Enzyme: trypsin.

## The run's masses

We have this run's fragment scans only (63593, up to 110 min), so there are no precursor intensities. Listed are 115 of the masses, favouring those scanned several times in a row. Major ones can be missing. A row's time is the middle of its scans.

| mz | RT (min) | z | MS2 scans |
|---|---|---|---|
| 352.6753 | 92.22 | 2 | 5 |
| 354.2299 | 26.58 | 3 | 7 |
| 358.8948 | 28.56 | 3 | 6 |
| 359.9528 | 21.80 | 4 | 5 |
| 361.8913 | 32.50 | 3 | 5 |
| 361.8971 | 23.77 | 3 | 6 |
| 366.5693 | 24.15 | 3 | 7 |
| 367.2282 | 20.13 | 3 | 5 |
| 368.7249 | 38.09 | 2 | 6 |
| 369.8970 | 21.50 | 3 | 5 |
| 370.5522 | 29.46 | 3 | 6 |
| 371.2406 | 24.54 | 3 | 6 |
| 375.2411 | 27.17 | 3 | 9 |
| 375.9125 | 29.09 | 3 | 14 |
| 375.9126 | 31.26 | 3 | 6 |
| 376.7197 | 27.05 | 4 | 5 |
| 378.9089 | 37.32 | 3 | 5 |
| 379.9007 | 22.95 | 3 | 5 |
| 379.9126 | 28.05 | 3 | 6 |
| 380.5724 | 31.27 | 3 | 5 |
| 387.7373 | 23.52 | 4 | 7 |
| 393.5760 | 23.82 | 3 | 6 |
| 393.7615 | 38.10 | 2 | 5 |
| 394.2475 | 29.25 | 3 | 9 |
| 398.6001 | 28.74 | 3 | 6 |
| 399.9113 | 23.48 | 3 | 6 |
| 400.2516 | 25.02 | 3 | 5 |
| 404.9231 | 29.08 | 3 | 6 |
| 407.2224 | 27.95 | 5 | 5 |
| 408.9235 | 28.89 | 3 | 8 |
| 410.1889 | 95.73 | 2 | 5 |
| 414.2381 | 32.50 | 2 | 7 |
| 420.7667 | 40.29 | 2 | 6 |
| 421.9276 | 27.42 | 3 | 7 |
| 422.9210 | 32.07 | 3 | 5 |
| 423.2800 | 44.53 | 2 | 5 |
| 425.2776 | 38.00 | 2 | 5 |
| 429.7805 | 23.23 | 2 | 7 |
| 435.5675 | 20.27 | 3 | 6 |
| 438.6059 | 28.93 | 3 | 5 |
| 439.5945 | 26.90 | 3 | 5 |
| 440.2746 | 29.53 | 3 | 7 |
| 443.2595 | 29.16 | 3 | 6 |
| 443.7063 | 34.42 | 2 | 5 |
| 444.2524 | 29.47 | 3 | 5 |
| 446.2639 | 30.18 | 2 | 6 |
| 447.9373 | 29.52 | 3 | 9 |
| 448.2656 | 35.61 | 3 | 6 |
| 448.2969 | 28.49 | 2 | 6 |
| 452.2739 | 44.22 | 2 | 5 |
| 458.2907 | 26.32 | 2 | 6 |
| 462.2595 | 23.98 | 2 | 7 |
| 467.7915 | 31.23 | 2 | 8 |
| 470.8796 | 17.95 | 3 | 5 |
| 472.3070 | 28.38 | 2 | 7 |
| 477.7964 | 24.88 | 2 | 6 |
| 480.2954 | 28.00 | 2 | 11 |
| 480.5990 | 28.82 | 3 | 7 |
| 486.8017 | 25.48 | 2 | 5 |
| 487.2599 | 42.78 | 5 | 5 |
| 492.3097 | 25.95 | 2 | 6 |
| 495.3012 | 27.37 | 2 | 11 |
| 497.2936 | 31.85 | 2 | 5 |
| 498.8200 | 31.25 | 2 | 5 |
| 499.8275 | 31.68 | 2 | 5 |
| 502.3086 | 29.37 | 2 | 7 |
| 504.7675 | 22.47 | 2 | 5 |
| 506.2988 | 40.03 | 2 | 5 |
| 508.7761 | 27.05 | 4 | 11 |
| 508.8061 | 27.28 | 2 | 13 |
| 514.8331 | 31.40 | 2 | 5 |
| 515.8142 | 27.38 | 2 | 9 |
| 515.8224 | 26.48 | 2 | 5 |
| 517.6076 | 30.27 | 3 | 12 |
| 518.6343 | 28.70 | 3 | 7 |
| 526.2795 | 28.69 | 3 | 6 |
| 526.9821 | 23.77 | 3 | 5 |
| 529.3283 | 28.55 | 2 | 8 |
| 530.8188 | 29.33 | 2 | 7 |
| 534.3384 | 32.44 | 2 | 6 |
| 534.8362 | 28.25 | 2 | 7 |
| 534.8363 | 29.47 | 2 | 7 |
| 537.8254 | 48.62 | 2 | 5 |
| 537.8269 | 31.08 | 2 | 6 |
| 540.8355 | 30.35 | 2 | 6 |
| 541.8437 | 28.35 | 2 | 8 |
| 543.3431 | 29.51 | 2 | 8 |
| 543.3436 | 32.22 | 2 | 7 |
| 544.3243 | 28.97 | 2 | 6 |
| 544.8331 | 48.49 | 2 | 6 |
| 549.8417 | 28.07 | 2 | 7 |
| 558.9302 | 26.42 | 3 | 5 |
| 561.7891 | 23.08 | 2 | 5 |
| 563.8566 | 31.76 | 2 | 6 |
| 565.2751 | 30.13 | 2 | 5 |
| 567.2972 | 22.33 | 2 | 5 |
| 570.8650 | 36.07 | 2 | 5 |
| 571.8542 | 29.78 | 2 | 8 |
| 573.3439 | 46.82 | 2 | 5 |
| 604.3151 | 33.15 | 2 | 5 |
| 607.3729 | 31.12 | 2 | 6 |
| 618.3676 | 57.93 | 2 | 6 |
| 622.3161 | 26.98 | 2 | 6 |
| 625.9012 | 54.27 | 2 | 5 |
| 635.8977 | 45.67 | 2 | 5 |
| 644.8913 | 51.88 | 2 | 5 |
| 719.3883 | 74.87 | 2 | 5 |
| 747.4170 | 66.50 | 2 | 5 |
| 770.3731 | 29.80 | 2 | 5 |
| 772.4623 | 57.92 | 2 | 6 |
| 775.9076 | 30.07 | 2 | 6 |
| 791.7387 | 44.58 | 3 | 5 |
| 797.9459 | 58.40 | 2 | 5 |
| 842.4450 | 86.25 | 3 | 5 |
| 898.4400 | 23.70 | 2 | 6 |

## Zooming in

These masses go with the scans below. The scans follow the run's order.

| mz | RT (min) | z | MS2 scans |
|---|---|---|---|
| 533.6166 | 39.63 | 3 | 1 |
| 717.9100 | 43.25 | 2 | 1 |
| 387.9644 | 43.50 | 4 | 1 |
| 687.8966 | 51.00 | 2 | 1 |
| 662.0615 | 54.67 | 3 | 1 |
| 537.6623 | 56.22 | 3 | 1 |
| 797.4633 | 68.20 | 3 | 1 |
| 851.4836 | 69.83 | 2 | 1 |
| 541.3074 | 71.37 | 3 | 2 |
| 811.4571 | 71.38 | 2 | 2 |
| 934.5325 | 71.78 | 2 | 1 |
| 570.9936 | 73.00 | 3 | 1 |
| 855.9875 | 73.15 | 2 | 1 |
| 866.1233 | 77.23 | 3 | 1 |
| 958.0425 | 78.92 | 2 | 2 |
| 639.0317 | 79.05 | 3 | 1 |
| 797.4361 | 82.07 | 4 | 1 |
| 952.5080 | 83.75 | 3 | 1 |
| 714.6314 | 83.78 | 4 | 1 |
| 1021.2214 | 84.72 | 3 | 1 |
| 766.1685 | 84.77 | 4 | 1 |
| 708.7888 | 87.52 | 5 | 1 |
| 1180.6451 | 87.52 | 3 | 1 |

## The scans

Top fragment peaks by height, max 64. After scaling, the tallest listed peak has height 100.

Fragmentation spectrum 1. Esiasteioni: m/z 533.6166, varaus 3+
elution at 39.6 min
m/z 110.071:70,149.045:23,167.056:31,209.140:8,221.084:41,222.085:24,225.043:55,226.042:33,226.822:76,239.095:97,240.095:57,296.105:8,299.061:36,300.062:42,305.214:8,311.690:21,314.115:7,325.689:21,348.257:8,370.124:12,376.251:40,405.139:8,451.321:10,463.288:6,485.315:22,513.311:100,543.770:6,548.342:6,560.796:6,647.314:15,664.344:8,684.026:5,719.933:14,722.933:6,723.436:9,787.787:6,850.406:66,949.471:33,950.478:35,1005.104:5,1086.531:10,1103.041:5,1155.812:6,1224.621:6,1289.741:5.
Assigned peaks:
  110.07 imm(H)
  305.21 whole tag
  325.69 b3++
  348.26 a1
  376.25 b1
  405.14 int GEW[Dioxidation]
  485.32 a2
  513.31 b2
  543.77 y9++
  647.31 y5-NH3
  664.34 y5
  850.41 y7
  949.47 y8
  950.48 y8 M+1
  1086.53 y9
Best candidate: [TMTpro]-AHHVGEW[Dioxidation]ASLR
Conf.: very likely, 85%

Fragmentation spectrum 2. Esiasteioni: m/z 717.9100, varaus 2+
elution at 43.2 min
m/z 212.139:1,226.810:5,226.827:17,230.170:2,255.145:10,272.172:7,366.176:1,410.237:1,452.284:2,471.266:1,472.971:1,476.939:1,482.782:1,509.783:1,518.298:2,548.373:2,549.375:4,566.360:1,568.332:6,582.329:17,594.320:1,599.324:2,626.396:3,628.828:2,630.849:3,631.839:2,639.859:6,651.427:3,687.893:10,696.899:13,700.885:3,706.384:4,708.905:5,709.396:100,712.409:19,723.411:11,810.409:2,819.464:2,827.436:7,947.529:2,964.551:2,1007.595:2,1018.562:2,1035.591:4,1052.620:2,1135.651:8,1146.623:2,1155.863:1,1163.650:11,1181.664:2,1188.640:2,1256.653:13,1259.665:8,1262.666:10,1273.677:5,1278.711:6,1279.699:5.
Assigned peaks:
  255.15 y2-NH3
  272.17 y2
  410.24 b4-NH3++
  452.28 b1
  471.27 y4
  482.78 b5++
  509.78 b6-NH3++
  518.30 b6++
  582.33 b7++
  599.32 y5
  630.85 b8++
  706.38 b3-NH3
  708.91 prec-H2O++
  709.40 prec-NH3++
  712.41 y6
  723.41 b3
  810.41 y7-NH3
  819.46 b4-NH3
  827.44 y7
  947.53 b5-NH3
  964.55 b5
  1007.60 a6
  1018.56 b6-NH3
  1035.59 b6
  1135.65 a7
  1146.62 b7-NH3
  1163.65 b7
Best candidate: [TMTpro]-FRDIQAQPR
Conf.: near certain, 99%

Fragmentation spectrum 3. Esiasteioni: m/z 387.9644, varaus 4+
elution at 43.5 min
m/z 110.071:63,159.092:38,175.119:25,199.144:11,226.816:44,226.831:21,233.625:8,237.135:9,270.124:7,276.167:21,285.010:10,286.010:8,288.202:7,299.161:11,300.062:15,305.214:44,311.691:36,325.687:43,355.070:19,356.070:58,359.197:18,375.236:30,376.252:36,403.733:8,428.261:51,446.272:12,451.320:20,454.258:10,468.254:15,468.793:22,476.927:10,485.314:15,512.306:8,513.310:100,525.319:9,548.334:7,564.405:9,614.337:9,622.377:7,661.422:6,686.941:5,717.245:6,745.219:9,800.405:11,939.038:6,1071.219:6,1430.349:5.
Assigned peaks: no assignments
Best candidate: no confident match

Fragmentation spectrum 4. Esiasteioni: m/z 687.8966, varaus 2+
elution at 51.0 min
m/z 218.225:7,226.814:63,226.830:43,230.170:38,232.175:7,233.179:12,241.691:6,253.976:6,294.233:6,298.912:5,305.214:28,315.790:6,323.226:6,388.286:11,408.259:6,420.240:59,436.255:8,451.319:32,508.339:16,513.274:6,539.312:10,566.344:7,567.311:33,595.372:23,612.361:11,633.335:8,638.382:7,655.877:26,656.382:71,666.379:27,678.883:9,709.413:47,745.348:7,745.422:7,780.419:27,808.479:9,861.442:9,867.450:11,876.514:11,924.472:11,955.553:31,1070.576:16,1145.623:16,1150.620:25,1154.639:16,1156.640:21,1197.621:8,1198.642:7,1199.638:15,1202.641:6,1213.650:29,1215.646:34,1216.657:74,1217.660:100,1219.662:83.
Assigned peaks:
  305.21 whole tag
  420.24 b1
  451.32 y1
  508.34 y2
  539.31 a2
  567.31 b2
  595.37 y3
  638.38 a3
  666.38 b3
  678.88 prec-H2O++
  709.41 y4
  780.42 b4
  808.48 y5
  867.45 b5
  924.47 b6
  955.55 y6
Best candidate: [TMTpro]-DFVNSGK[TMTpro]
Conf.: very likely, 85%

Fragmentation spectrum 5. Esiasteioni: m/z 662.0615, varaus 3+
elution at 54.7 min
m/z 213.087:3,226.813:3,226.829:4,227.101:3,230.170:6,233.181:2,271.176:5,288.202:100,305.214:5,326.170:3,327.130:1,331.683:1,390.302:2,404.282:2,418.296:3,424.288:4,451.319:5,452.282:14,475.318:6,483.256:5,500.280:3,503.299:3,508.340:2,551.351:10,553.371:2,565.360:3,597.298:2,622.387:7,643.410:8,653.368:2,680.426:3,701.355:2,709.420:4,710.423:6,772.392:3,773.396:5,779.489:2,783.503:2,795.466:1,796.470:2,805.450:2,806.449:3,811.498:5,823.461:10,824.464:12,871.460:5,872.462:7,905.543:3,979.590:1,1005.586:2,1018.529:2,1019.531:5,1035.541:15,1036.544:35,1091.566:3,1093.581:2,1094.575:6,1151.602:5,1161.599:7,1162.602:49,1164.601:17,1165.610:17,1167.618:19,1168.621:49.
Assigned peaks:
  305.21 whole tag
  404.28 b1
  451.32 y1
  475.32 b2
  503.30 y6++
  643.41 b4
  680.43 y3
  779.49 y4
  783.50 a6
  811.50 b6
  979.59 b8
  1005.59 y6
Best candidate: [TMTpro]-VAPAPAPAPEVQTK[TMTpro]
Conf.: very likely, 85%

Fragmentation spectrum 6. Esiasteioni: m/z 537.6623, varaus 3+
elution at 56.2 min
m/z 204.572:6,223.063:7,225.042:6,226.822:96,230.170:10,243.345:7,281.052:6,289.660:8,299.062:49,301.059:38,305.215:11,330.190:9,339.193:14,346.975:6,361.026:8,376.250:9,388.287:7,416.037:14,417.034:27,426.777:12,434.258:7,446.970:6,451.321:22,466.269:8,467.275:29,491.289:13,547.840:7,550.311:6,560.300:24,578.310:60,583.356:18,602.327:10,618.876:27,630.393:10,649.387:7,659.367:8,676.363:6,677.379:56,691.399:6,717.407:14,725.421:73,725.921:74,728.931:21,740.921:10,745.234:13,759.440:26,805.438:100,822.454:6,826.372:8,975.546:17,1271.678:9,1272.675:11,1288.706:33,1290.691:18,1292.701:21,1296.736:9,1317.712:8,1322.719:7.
Assigned peaks:
  305.22 whole tag
  426.78 b2++
  547.84 b4++
  583.36 b5++
  618.88 b6++
  630.39 y6
  759.44 y7
Best candidate: [TMTpro]-K[TMTpro]DELAALSR
Conf.: likely, 80%
Runners-up: [TMTpro]-ESGVQLGLAK[TMTpro] picked at isotope +1 - long shot, 5%
Another sequence also explains some of the peaks.

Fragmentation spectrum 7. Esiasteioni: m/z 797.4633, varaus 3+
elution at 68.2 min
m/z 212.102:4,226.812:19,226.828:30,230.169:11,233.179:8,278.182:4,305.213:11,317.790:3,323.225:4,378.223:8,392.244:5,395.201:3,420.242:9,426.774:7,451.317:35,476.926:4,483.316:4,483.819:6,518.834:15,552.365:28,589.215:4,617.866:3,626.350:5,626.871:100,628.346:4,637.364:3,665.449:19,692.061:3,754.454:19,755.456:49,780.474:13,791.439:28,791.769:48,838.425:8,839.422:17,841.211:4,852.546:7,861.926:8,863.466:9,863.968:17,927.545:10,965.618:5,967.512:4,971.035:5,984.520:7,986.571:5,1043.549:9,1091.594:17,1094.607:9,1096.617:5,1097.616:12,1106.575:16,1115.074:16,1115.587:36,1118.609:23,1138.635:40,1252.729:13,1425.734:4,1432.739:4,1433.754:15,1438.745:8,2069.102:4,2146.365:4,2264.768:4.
Assigned peaks:
  305.21 whole tag
  392.24 a1
  420.24 b1
  426.77 b2++
  451.32 y1
  483.32 b3++
  518.83 b4++
  552.37 y2
  617.87 b6-H2O++
  626.87 b6++
  665.45 y3
  780.47 y4
  852.55 b2
  863.47 b10++
  863.97 b10++ M+1
  927.55 y5
  965.62 b3
  1138.64 y7
  1252.73 b6
  1425.73 y10
Best candidate: [TMTpro]-DK[TMTpro]LATDPNFDLTK[TMTpro]
Conf.: near certain, 99%

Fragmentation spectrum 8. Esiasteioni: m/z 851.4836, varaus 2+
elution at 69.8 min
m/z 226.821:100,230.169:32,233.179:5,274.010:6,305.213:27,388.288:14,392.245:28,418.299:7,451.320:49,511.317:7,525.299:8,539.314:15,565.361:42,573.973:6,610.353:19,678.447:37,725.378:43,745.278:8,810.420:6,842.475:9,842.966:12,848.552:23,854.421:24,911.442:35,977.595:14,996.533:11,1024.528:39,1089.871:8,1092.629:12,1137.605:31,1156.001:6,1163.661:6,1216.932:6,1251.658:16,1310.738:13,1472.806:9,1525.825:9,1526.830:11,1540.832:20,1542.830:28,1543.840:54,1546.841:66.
Assigned peaks:
  305.21 whole tag
  392.25 b1
  451.32 y1
  511.32 a2
  539.31 b2
  565.36 y2
  610.35 b3
  678.45 y3
  725.38 b4
  842.48 prec-H2O++
  842.97 prec-NH3++
  848.55 y5
  854.42 b5
  911.44 b6
  977.60 y6
  996.53 a7
  1024.53 b7
  1092.63 y7
  1137.61 b8
  1163.66 y8
  1251.66 b9
  1310.74 y9
Best candidate: [TMTpro]-SFADEGLLNK[TMTpro]
Conf.: near certain, 99%

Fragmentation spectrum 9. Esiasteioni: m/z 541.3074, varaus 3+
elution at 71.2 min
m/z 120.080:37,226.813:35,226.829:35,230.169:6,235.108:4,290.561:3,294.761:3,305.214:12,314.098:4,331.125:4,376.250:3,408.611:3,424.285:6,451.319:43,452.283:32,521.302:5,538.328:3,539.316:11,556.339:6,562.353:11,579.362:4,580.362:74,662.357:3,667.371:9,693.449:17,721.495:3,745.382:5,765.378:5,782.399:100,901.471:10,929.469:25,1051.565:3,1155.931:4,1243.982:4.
Assigned peaks:
  120.08 imm(F)
  305.21 whole tag
  331.13 int SQD
  424.29 a1
  451.32 y1
  452.28 b1
  521.30 b2-H2O
  539.32 b2
  562.35 y2-H2O
  580.36 y2
  667.37 b3
  693.45 y3
  765.38 b4-NH3
  782.40 b4
  901.47 a5
  929.47 b5
Best candidate: [TMTpro]-FSQDFIEK[TMTpro]
Conf.: near certain, 99%

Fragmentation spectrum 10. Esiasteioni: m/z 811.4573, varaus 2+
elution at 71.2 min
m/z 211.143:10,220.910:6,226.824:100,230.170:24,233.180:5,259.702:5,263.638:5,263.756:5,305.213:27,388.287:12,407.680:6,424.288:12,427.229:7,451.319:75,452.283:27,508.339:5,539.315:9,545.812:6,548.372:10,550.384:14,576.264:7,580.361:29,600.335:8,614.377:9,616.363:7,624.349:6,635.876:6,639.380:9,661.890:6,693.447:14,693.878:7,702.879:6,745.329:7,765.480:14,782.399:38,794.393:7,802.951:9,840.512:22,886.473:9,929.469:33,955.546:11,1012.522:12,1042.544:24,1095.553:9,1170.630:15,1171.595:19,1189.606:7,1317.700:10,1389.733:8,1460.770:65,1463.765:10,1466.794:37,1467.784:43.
The same neutral mass as scan 9, in a different charge state and at about the same time. The peaks in common include scan 9's b1, b2, b4, b5, y1, y2 and y3.
Assigned peaks:
  305.21 whole tag
  424.29 a1
  451.32 y1
  452.28 b1
  539.32 b2
  580.36 y2
  639.38 a3
  693.45 y3
  782.40 b4
  802.95 prec-NH3++
  840.51 y4
  929.47 b5
  955.55 y5
  1042.54 b6
  1170.63 y7
  1171.60 b7
Best candidate: [TMTpro]-FSQDFIEK[TMTpro]
Conf.: near certain, 99%

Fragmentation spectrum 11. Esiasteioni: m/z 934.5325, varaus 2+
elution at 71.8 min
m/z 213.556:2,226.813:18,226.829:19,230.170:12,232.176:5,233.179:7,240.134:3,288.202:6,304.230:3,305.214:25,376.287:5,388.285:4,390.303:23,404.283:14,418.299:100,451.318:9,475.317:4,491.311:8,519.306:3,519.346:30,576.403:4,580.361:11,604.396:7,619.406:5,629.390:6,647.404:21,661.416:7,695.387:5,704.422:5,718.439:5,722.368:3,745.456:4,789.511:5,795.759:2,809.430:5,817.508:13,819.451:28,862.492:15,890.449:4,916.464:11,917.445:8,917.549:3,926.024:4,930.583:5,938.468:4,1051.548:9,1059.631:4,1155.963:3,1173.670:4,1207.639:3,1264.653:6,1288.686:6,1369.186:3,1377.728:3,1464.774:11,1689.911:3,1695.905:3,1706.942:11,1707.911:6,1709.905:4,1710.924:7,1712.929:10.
Assigned peaks:
  305.21 whole tag
  376.29 a1
  404.28 b1
  451.32 y1
  491.31 b2
  576.40 a3
  580.36 y2
  604.40 b3
  661.42 b4
  695.39 y3
  718.44 b5
  789.51 a6
  809.43 y4
  817.51 b6
  926.02 prec-NH3++
  930.58 b7
  938.47 y5
  1051.55 y6
  1059.63 b8
  1173.67 b9
  1207.64 y8
  1264.65 y9
  1288.69 b10
  1377.73 y10
  1464.77 y11
Best candidate: [TMTpro]-VSLGGVLENDEK[TMTpro]
Conf.: near certain, 99%

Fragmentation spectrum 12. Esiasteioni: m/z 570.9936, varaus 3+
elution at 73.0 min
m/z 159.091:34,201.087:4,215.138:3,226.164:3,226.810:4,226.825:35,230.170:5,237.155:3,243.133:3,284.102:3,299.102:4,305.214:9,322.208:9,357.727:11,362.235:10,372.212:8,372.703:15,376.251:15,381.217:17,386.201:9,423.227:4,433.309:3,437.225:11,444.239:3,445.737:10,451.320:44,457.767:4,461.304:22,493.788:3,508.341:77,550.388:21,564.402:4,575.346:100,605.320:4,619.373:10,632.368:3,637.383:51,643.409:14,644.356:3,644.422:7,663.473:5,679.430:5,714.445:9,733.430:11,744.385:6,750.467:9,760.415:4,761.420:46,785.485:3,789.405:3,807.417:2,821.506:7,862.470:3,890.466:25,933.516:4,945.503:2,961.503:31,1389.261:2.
Assigned peaks:
  159.09 imm(W)
  201.09 int EA
  215.14 int LE-CO
  226.16 y1++
  243.13 int LE
  305.21 whole tag
  362.24 b1
  433.31 a2
  451.32 y1
  461.30 b2
  508.34 y2
  575.35 b3
  619.37 y3-H2O
  637.38 y3
  733.43 a4
  750.47 y4
  761.42 b4
  821.51 y5
  862.47 a5
  890.47 b5
  933.52 y6-NH3
  961.50 b6
Best candidate: [TMTpro]-GVNWEALEGK[TMTpro]
Conf.: near certain, 99%
Likely co-fragmented peptide: [TMTpro]-APVAAAEASDATSGLIVK[TMTpro] [z=4] - y2 550.39, b4 643.41, y3 663.47, b5 714.45, b6 785.49

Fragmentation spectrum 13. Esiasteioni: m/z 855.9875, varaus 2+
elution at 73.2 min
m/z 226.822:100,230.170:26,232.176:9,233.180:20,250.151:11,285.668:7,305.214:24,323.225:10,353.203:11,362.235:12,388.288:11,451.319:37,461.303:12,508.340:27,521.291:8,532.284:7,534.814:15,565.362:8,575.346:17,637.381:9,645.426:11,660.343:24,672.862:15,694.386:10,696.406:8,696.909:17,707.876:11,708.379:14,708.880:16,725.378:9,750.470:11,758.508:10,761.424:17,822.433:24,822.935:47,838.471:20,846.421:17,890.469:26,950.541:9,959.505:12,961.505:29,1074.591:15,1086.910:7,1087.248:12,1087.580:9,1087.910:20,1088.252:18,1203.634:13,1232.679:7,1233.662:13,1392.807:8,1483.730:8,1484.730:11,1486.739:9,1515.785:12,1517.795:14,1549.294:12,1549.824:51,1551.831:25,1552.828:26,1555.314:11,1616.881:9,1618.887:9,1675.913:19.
Same neutral mass as scan 12, in a different charge state and at about the same time. The peaks in common include scan 12's b3, b4, b5, b6, y1, y2, y3 and y4.
Assigned peaks:
  305.21 whole tag
  362.24 b1
  451.32 y1
  461.30 b2
  508.34 y2
  575.35 b3
  637.38 y3
  750.47 y4
  761.42 b4
  890.47 b5
  950.54 y6
  961.51 b6
  1074.59 b7
  1203.63 b8
Best candidate: [TMTpro]-GVNWEALEGK[TMTpro]
Conf.: near certain, 99%
Likely co-fragmented peptide: [TMTpro]-SEK[TMTpro]DSMGAIDVPADK[TMTpro]LWGAQTQR [z=4] - b2 521.29, y4 532.28, y6 660.34, y7 846.42, y8 959.51

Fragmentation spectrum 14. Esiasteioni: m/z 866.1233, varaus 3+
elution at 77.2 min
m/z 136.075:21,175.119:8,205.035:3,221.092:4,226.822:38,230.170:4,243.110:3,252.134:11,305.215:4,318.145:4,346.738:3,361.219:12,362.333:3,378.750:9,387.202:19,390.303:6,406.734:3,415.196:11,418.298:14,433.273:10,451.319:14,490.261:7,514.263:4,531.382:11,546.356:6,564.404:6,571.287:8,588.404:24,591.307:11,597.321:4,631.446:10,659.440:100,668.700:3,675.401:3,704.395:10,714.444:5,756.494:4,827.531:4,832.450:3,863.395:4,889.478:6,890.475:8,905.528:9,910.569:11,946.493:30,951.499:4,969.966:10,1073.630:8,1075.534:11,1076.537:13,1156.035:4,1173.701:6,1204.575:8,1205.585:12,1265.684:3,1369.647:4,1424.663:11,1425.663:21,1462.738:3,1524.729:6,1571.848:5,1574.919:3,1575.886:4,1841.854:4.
Assigned peaks:
  136.08 imm(Y)
  175.12 y1
  221.09 int GY
  243.11 int GGQ
  252.13 int PPG
  305.22 whole tag
  318.15 int PGY
  361.22 y3
  390.30 a1
  415.20 int PPGY
  418.30 b1
  490.26 y4
  514.26 int PPGYV
  531.38 b2
  571.29 int PPGYVG
  588.40 b3
  591.31 y5
  631.45 a4
  659.44 b4
  704.40 y6
  756.49 b5
  832.45 y7
  889.48 y8
  910.57 b7
  946.49 y9
  1073.63 b8
  1075.53 y10
  1076.54 y10 M+1
  1204.58 y11
  1424.66 y13
Best candidate: [TMTpro]-LIGAPPGYVGYEEGGQLTESVR
Conf.: near certain, 99%

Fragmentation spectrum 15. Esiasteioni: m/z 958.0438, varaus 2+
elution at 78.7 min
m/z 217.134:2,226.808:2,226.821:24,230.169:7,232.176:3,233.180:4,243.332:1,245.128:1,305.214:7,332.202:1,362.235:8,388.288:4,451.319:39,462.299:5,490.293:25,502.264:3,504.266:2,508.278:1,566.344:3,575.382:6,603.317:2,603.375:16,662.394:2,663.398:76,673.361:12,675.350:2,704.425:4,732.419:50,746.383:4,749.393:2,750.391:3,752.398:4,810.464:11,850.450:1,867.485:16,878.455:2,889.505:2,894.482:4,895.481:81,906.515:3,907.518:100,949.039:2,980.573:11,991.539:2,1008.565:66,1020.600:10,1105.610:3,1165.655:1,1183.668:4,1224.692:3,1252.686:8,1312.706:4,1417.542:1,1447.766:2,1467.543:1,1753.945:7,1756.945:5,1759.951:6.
Assigned peaks:
  217.13 int PF-CO
  245.13 int PF
  305.21 whole tag
  362.24 b1
  451.32 y1
  462.30 a2
  490.29 b2
  566.34 y2
  575.38 a3
  603.38 b3
  663.40 y3
  704.43 a4
  732.42 b4
  810.46 y4
  867.49 a5
  878.46 b5-NH3
  889.51 y5-H2O
  895.48 b5
  907.52 y5
  949.04 prec-H2O++
  980.57 a6
  991.54 b6-NH3
  1008.57 b6
  1020.60 y6
  1105.61 b7
  1165.66 y7-H2O
  1183.67 y7
  1224.69 a8
  1252.69 b8
  1312.71 y8
Best candidate: [TMTpro]-GQIEYIPFPDK[TMTpro]
Conf.: near certain, 99%

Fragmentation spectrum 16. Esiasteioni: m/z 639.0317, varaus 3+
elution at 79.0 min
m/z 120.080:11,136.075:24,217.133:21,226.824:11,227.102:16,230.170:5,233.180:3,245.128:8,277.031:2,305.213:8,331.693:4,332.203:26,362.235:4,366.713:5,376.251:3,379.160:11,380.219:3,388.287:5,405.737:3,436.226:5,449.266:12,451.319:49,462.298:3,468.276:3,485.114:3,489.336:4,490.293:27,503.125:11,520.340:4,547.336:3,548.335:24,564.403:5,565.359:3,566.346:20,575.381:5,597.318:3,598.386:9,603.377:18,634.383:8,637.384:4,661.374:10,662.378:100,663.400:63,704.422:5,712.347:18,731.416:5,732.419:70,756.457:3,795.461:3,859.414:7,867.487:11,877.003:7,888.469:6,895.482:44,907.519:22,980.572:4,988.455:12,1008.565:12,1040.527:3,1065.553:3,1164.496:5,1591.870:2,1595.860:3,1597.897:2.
Same neutral mass as scan 15, in a different charge state and at about the same time. The peaks in common include scan 15's b3, b4, b5, b6, y1, y2, y3 and y5.
Assigned peaks:
  120.08 imm(F)
  136.08 imm(Y)
  217.13 int PF-CO
  245.13 int PF
  305.21 whole tag
  332.20 y3++
  362.24 b1
  405.74 y4++
  451.32 y1
  462.30 a2
  490.29 b2
  548.34 y2-H2O
  566.35 y2
  575.38 a3
  603.38 b3
  663.40 y3
  704.42 a4
  732.42 b4
  867.49 a5
  895.48 b5
  907.52 y5
  980.57 a6
  1008.57 b6
Best candidate: [TMTpro]-GQIEYIPFPDK[TMTpro]
Conf.: near certain, 99%

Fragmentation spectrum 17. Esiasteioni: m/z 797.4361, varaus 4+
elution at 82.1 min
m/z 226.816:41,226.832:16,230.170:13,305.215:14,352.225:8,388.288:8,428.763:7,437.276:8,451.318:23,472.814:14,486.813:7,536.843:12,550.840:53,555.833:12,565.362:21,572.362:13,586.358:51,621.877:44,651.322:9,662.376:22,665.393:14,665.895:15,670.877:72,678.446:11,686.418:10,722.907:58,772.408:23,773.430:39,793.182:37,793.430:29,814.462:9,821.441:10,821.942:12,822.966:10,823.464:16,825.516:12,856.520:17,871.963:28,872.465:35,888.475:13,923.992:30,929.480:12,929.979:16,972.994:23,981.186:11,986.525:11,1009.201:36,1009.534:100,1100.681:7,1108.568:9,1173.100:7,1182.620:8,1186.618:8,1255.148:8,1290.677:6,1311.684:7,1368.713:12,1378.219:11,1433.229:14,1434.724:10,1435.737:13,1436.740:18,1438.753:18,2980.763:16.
Assigned peaks:
  305.22 whole tag
  352.23 b3++
  428.76 b5-NH3++
  437.28 b5++
  451.32 y1
  486.81 b6++
  550.84 b7++
  555.83 y6++
  565.36 y2
  586.36 b8++
  621.88 b9++
  665.39 b10++
  665.90 b10++ M+1
  670.88 y8++
  678.45 y3
  686.42 b3-NH3
  722.91 b11++
  773.43 b12++
  793.18 prec-NH3++++
  793.43 prec-NH3++++ M+1
  821.44 y11++
  821.94 y11++ M+1
  822.97 b13++
  823.46 b13++ M+1
  825.52 y4
  856.52 b5-NH3
  871.96 y12++
  872.47 y12++ M+1
  923.99 b15++
  929.48 y13++
  929.98 y13++ M+1
  972.99 y14++
  1100.68 b7
  1108.57 b18-NH3++
  1173.10 b19-NH3++
  1255.15 b20++
  1311.68 b21++
  1368.71 b22++
  1438.75 y9-NH3
Best candidate: [TMTpro]-LRELGVQAASDTVSDTEREFLNK[TMTpro]
Conf.: near certain, 99%

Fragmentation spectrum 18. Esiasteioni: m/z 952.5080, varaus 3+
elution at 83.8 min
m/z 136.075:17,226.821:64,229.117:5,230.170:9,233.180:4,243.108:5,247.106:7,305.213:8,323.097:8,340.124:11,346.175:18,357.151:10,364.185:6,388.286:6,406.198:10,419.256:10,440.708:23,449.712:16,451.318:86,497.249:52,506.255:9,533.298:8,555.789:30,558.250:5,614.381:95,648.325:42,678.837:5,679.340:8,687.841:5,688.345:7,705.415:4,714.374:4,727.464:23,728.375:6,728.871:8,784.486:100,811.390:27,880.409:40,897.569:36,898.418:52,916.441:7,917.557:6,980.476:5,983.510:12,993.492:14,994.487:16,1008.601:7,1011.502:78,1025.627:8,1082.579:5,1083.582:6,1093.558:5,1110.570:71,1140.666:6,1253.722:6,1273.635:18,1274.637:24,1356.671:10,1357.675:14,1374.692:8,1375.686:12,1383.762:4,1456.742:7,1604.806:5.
Assigned peaks:
  136.08 imm(Y)
  229.12 int VE
  243.11 int NQ
  305.21 whole tag
  346.18 int YSL-H2O
  357.15 int NNQ
  364.19 int YSL
  419.26 b1
  451.32 y1
  533.30 b2
  614.38 y2
  648.33 b3
  727.46 y3
  784.49 y4
  811.39 b4
  880.41 b5-H2O
  897.57 y5
  898.42 b5
  983.51 a6
  993.49 b6-H2O
  994.49 b6-H2O M+1
  1008.60 y6-NH3
  1011.50 b6
  1025.63 y6
  1082.58 a7
  1083.58 a7 M+1
  1110.57 b7
  1253.72 y8
  1273.64 b8
  1274.64 b8 M+1
  1356.67 b9-H2O
  1357.68 b9-H2O M+1
  1374.69 b9
  1375.69 b9 M+1
Best candidate: [TMTpro]-NNDYSLVYTVENNQLGLYK[TMTpro]
Conf.: near certain, 99%

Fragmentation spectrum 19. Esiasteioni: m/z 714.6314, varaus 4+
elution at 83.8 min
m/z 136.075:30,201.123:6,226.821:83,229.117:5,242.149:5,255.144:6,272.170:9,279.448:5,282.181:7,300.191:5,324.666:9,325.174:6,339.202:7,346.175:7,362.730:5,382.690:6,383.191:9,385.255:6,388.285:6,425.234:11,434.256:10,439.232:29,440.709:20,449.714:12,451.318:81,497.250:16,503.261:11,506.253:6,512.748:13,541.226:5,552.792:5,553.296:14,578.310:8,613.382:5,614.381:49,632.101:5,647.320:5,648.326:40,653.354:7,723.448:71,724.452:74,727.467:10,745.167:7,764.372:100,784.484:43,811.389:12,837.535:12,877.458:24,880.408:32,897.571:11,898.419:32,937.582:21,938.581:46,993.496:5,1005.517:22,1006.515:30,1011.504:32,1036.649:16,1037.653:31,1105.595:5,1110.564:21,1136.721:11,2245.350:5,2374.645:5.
Same neutral mass as scan 18, at another charge and at about the same time. The peaks in common include that scan's b5, b6, b7, y1, y2, y3, y4 and y5.
Assigned peaks:
  136.08 imm(Y)
  282.18 int SLV-H2O
  300.19 int SLV
  451.32 y1
  614.38 y2
  648.33 b3
  727.47 y3
  784.48 y4
  811.39 b4
  880.41 b5-H2O
  897.57 y5
  898.42 b5
  993.50 b6-H2O
  1011.50 b6
  1110.56 b7
Best candidate: [TMTpro]-NNDYSLVYTVENNQLGLYK[TMTpro]
Conf.: near certain, 99%
Likely co-fragmented peptide: [TMTpro]-ESGADIQVVTLPVAAIPR [z=3] - y2 272.17, y3 385.26, b3 578.31, y7 723.45, b5 764.37, b6 877.46, y9 937.58, b7 1005.52, y10 1036.65

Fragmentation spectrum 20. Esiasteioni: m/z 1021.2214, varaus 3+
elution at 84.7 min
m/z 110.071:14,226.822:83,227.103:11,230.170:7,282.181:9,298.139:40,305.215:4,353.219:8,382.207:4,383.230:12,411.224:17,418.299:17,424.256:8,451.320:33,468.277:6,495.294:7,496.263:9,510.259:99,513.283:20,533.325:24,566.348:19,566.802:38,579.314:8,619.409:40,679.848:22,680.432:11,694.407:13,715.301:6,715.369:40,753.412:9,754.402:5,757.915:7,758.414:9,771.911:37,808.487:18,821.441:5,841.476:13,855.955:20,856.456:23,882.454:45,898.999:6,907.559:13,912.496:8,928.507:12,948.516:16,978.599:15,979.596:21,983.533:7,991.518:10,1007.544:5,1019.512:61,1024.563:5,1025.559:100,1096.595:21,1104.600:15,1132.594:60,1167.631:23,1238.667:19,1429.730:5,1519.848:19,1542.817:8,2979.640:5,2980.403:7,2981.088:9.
Assigned peaks:
  110.07 imm(H)
  227.10 int PE
  282.18 int ALP
  298.14 int PEA
  305.22 whole tag
  353.22 int ALPA
  411.22 int IPEA
  418.30 b1
  424.26 int PALAA
  451.32 y1
  495.29 int PALAAA
  510.26 b6++
  513.28 y6++
  533.33 b2
  566.35 y2
  566.80 b7++
  579.31 int PEALPA
  679.85 b9++
  694.41 y3
  715.37 b10++
  753.41 b4
  771.91 b11++
  841.48 y4
  855.96 b13++
  856.46 b13++ M+1
  882.45 b5
  912.50 b14++
  928.51 y5
  983.53 b16++
  991.52 a6
  1007.54 y6-H2O
  1019.51 b6
  1025.56 y6
  1096.60 y7
  1104.60 a7
  1132.59 b7
  1167.63 y8
  1238.67 y9
  1429.73 b10
  1519.85 y12
  1542.82 b11
Best candidate: [TMTpro]-LN[Deamidated]GYEHIPEALPALAAAPSFQDK[TMTpro]
Conf.: near certain, 99%

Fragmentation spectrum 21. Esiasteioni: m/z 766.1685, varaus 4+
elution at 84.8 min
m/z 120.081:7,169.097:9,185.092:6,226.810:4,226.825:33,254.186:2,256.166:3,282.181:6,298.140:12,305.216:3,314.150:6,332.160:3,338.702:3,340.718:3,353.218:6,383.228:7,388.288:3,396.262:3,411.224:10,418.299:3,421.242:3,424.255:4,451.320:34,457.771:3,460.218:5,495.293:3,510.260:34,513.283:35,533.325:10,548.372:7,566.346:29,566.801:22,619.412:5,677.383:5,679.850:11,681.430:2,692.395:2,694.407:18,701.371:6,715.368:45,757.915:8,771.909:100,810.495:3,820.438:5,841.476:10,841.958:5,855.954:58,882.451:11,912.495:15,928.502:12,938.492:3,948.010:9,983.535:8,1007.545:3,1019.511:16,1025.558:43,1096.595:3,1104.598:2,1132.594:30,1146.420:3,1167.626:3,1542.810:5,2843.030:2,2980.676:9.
Same neutral mass as scan 20, at another charge and at about the same time. Recurring here: that scan's y2, y3, y4, y5, y6, y6++, y7 and y8.
Assigned peaks:
  120.08 imm(F)
  169.10 int PA
  185.09 int PS
  256.17 int ALA
  282.18 int ALP
  298.14 int PEA
  305.22 whole tag
  314.15 int PSF-H2O
  332.16 int PSF
  338.70 y3-H2O++
  353.22 int ALPA
  411.22 int IPEA
  418.30 b1
  421.24 y4++
  424.26 int PALAA
  451.32 y1
  460.22 int PSFQ
  495.29 int PALAAA
  510.26 b6++
  513.28 y6++
  533.33 b2
  566.35 y2
  566.80 b7++
  677.38 y3-NH3
  679.85 b9++
  694.41 y3
  715.37 b10++
  771.91 b11++
  820.44 b12++
  841.48 y4
  855.95 b13++
  882.45 b5
  912.50 b14++
  928.50 y5
  948.01 b15++
  983.54 b16++
  1007.55 y6-H2O
  1019.51 b6
  1025.56 y6
  1096.60 y7
  1104.60 a7
  1132.59 b7
  1167.63 y8
  1542.81 b11
Best candidate: [TMTpro]-LN[Deamidated]GYEHIPEALPALAAAPSFQDK[TMTpro]
Conf.: near certain, 99%

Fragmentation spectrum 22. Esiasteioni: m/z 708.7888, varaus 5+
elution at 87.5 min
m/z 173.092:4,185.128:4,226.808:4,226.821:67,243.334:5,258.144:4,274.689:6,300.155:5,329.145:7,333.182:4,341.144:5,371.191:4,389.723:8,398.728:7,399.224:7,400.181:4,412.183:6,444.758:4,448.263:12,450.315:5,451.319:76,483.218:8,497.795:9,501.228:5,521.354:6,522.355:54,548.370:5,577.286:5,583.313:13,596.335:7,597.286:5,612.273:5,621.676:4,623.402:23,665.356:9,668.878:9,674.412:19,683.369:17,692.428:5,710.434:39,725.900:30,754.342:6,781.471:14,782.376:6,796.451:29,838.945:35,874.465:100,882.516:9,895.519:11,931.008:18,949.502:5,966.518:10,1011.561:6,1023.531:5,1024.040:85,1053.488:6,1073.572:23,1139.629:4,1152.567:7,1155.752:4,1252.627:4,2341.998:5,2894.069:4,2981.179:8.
Assigned peaks:
  173.09 int TA
  185.13 int AI
  300.16 int IAD
  329.15 int AGAE
  341.14 int NPE
  371.19 int AIAD
  399.22 int IADV
  412.18 int NPEA
  451.32 y1
  522.36 y2
  596.34 b3
  597.29 int PEAIAD
  623.40 y3
  665.36 b4-H2O
  668.88 b10++
  683.37 b4
  692.43 y4-H2O
  710.43 y4
  725.90 b11++
  781.47 y5
  796.45 b5
  838.95 b13++
  874.47 b14++
  882.52 y6
  895.52 b6
  931.01 b15++
  966.52 b16++
  1011.56 y7
  1024.04 b17++
  1073.57 b18++
  1139.63 y9
Best candidate: [TMTpro]-AGYSLVVADRNPEAIADVIAAGAETASTAK[TMTpro]
Conf.: near certain, 99%

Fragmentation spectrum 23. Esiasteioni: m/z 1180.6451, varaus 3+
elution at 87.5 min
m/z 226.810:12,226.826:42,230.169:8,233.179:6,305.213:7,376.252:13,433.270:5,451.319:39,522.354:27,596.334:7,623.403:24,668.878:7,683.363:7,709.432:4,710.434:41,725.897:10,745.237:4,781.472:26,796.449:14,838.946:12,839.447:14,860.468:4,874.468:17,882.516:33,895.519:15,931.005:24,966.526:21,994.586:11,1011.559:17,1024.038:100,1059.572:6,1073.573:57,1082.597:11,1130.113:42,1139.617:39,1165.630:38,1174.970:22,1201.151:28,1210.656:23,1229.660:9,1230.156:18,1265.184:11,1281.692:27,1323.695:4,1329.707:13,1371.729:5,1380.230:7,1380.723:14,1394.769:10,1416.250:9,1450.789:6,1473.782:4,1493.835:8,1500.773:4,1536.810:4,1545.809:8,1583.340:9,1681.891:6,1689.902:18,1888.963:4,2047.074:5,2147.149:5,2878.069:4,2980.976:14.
The same neutral mass as scan 22, at another charge and at about the same time. The peaks in common include scan 22's y1, y2, y3, y4, y5, y6, y7 and y9.
Assigned peaks:
  305.21 whole tag
  376.25 b1
  433.27 b2
  451.32 y1
  522.35 y2
  596.33 b3
  623.40 y3
  668.88 b10++
  683.36 b4
  710.43 y4
  725.90 b11++
  781.47 y5
  796.45 b5
  838.95 b13++
  839.45 b13++ M+1
  874.47 b14++
  882.52 y6
  895.52 b6
  931.01 b15++
  966.53 b16++
  994.59 b7
  1011.56 y7
  1024.04 b17++
  1073.57 b18++
  1082.60 y8
  1130.11 b19++
  1139.62 y9
  1165.63 b20++
  1174.97 prec-NH3+++
  1201.15 b21++
  1210.66 y10
  1229.66 b22++
  1230.16 b22++ M+1
  1265.18 b23++
  1281.69 y11
  1329.71 b24++
  1380.23 b25++
  1380.72 b25++ M+1
  1394.77 y12
  1450.79 b11
  1493.84 y13
  1500.77 b28-H2O++
  1545.81 y28-NH3++
  2047.07 b17
Best candidate: [TMTpro]-AGYSLVVADRNPEAIADVIAAGAETASTAK[TMTpro]
Conf.: near certain, 99%

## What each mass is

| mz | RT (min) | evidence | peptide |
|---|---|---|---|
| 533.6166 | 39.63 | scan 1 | [TMTpro]-AHHVGEW[Dioxidation]ASLR |
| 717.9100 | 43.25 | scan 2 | [TMTpro]-FRDIQAQPR |
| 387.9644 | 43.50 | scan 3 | unknown |
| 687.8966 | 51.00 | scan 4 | [TMTpro]-DFVNSGK[TMTpro] |
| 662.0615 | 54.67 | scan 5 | [TMTpro]-VAPAPAPAPEVQTK[TMTpro] |
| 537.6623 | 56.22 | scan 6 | [TMTpro]-K[TMTpro]DELAALSR (uncertain) |
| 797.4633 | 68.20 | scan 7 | [TMTpro]-DK[TMTpro]LATDPNFDLTK[TMTpro] |
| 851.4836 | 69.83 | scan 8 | [TMTpro]-SFADEGLLNK[TMTpro] |
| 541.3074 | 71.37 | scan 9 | [TMTpro]-FSQDFIEK[TMTpro] |
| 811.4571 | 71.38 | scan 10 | [TMTpro]-FSQDFIEK[TMTpro] |
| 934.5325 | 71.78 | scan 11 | [TMTpro]-VSLGGVLENDEK[TMTpro] |
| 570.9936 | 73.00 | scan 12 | [TMTpro]-GVNWEALEGK[TMTpro] |
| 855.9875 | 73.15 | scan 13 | [TMTpro]-GVNWEALEGK[TMTpro] |
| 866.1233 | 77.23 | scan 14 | [TMTpro]-LIGAPPGYVGYEEGGQLTESVR |
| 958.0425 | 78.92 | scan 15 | [TMTpro]-GQIEYIPFPDK[TMTpro] |
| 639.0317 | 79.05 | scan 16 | [TMTpro]-GQIEYIPFPDK[TMTpro] |
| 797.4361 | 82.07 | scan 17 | [TMTpro]-LRELGVQAASDTVSDTEREFLNK[TMTpro] |
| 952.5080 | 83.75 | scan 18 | [TMTpro]-NNDYSLVYTVENNQLGLYK[TMTpro] |
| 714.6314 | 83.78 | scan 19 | [TMTpro]-NNDYSLVYTVENNQLGLYK[TMTpro] |
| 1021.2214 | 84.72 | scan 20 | [TMTpro]-LN[Deamidated]GYEHIPEALPALAAAPSFQDK[TMTpro] |
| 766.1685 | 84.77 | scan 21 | [TMTpro]-LN[Deamidated]GYEHIPEALPALAAAPSFQDK[TMTpro] |
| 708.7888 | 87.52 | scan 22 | [TMTpro]-AGYSLVVADRNPEAIADVIAAGAETASTAK[TMTpro] |
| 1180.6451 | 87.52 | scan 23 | [TMTpro]-AGYSLVVADRNPEAIADVIAAGAETASTAK[TMTpro] |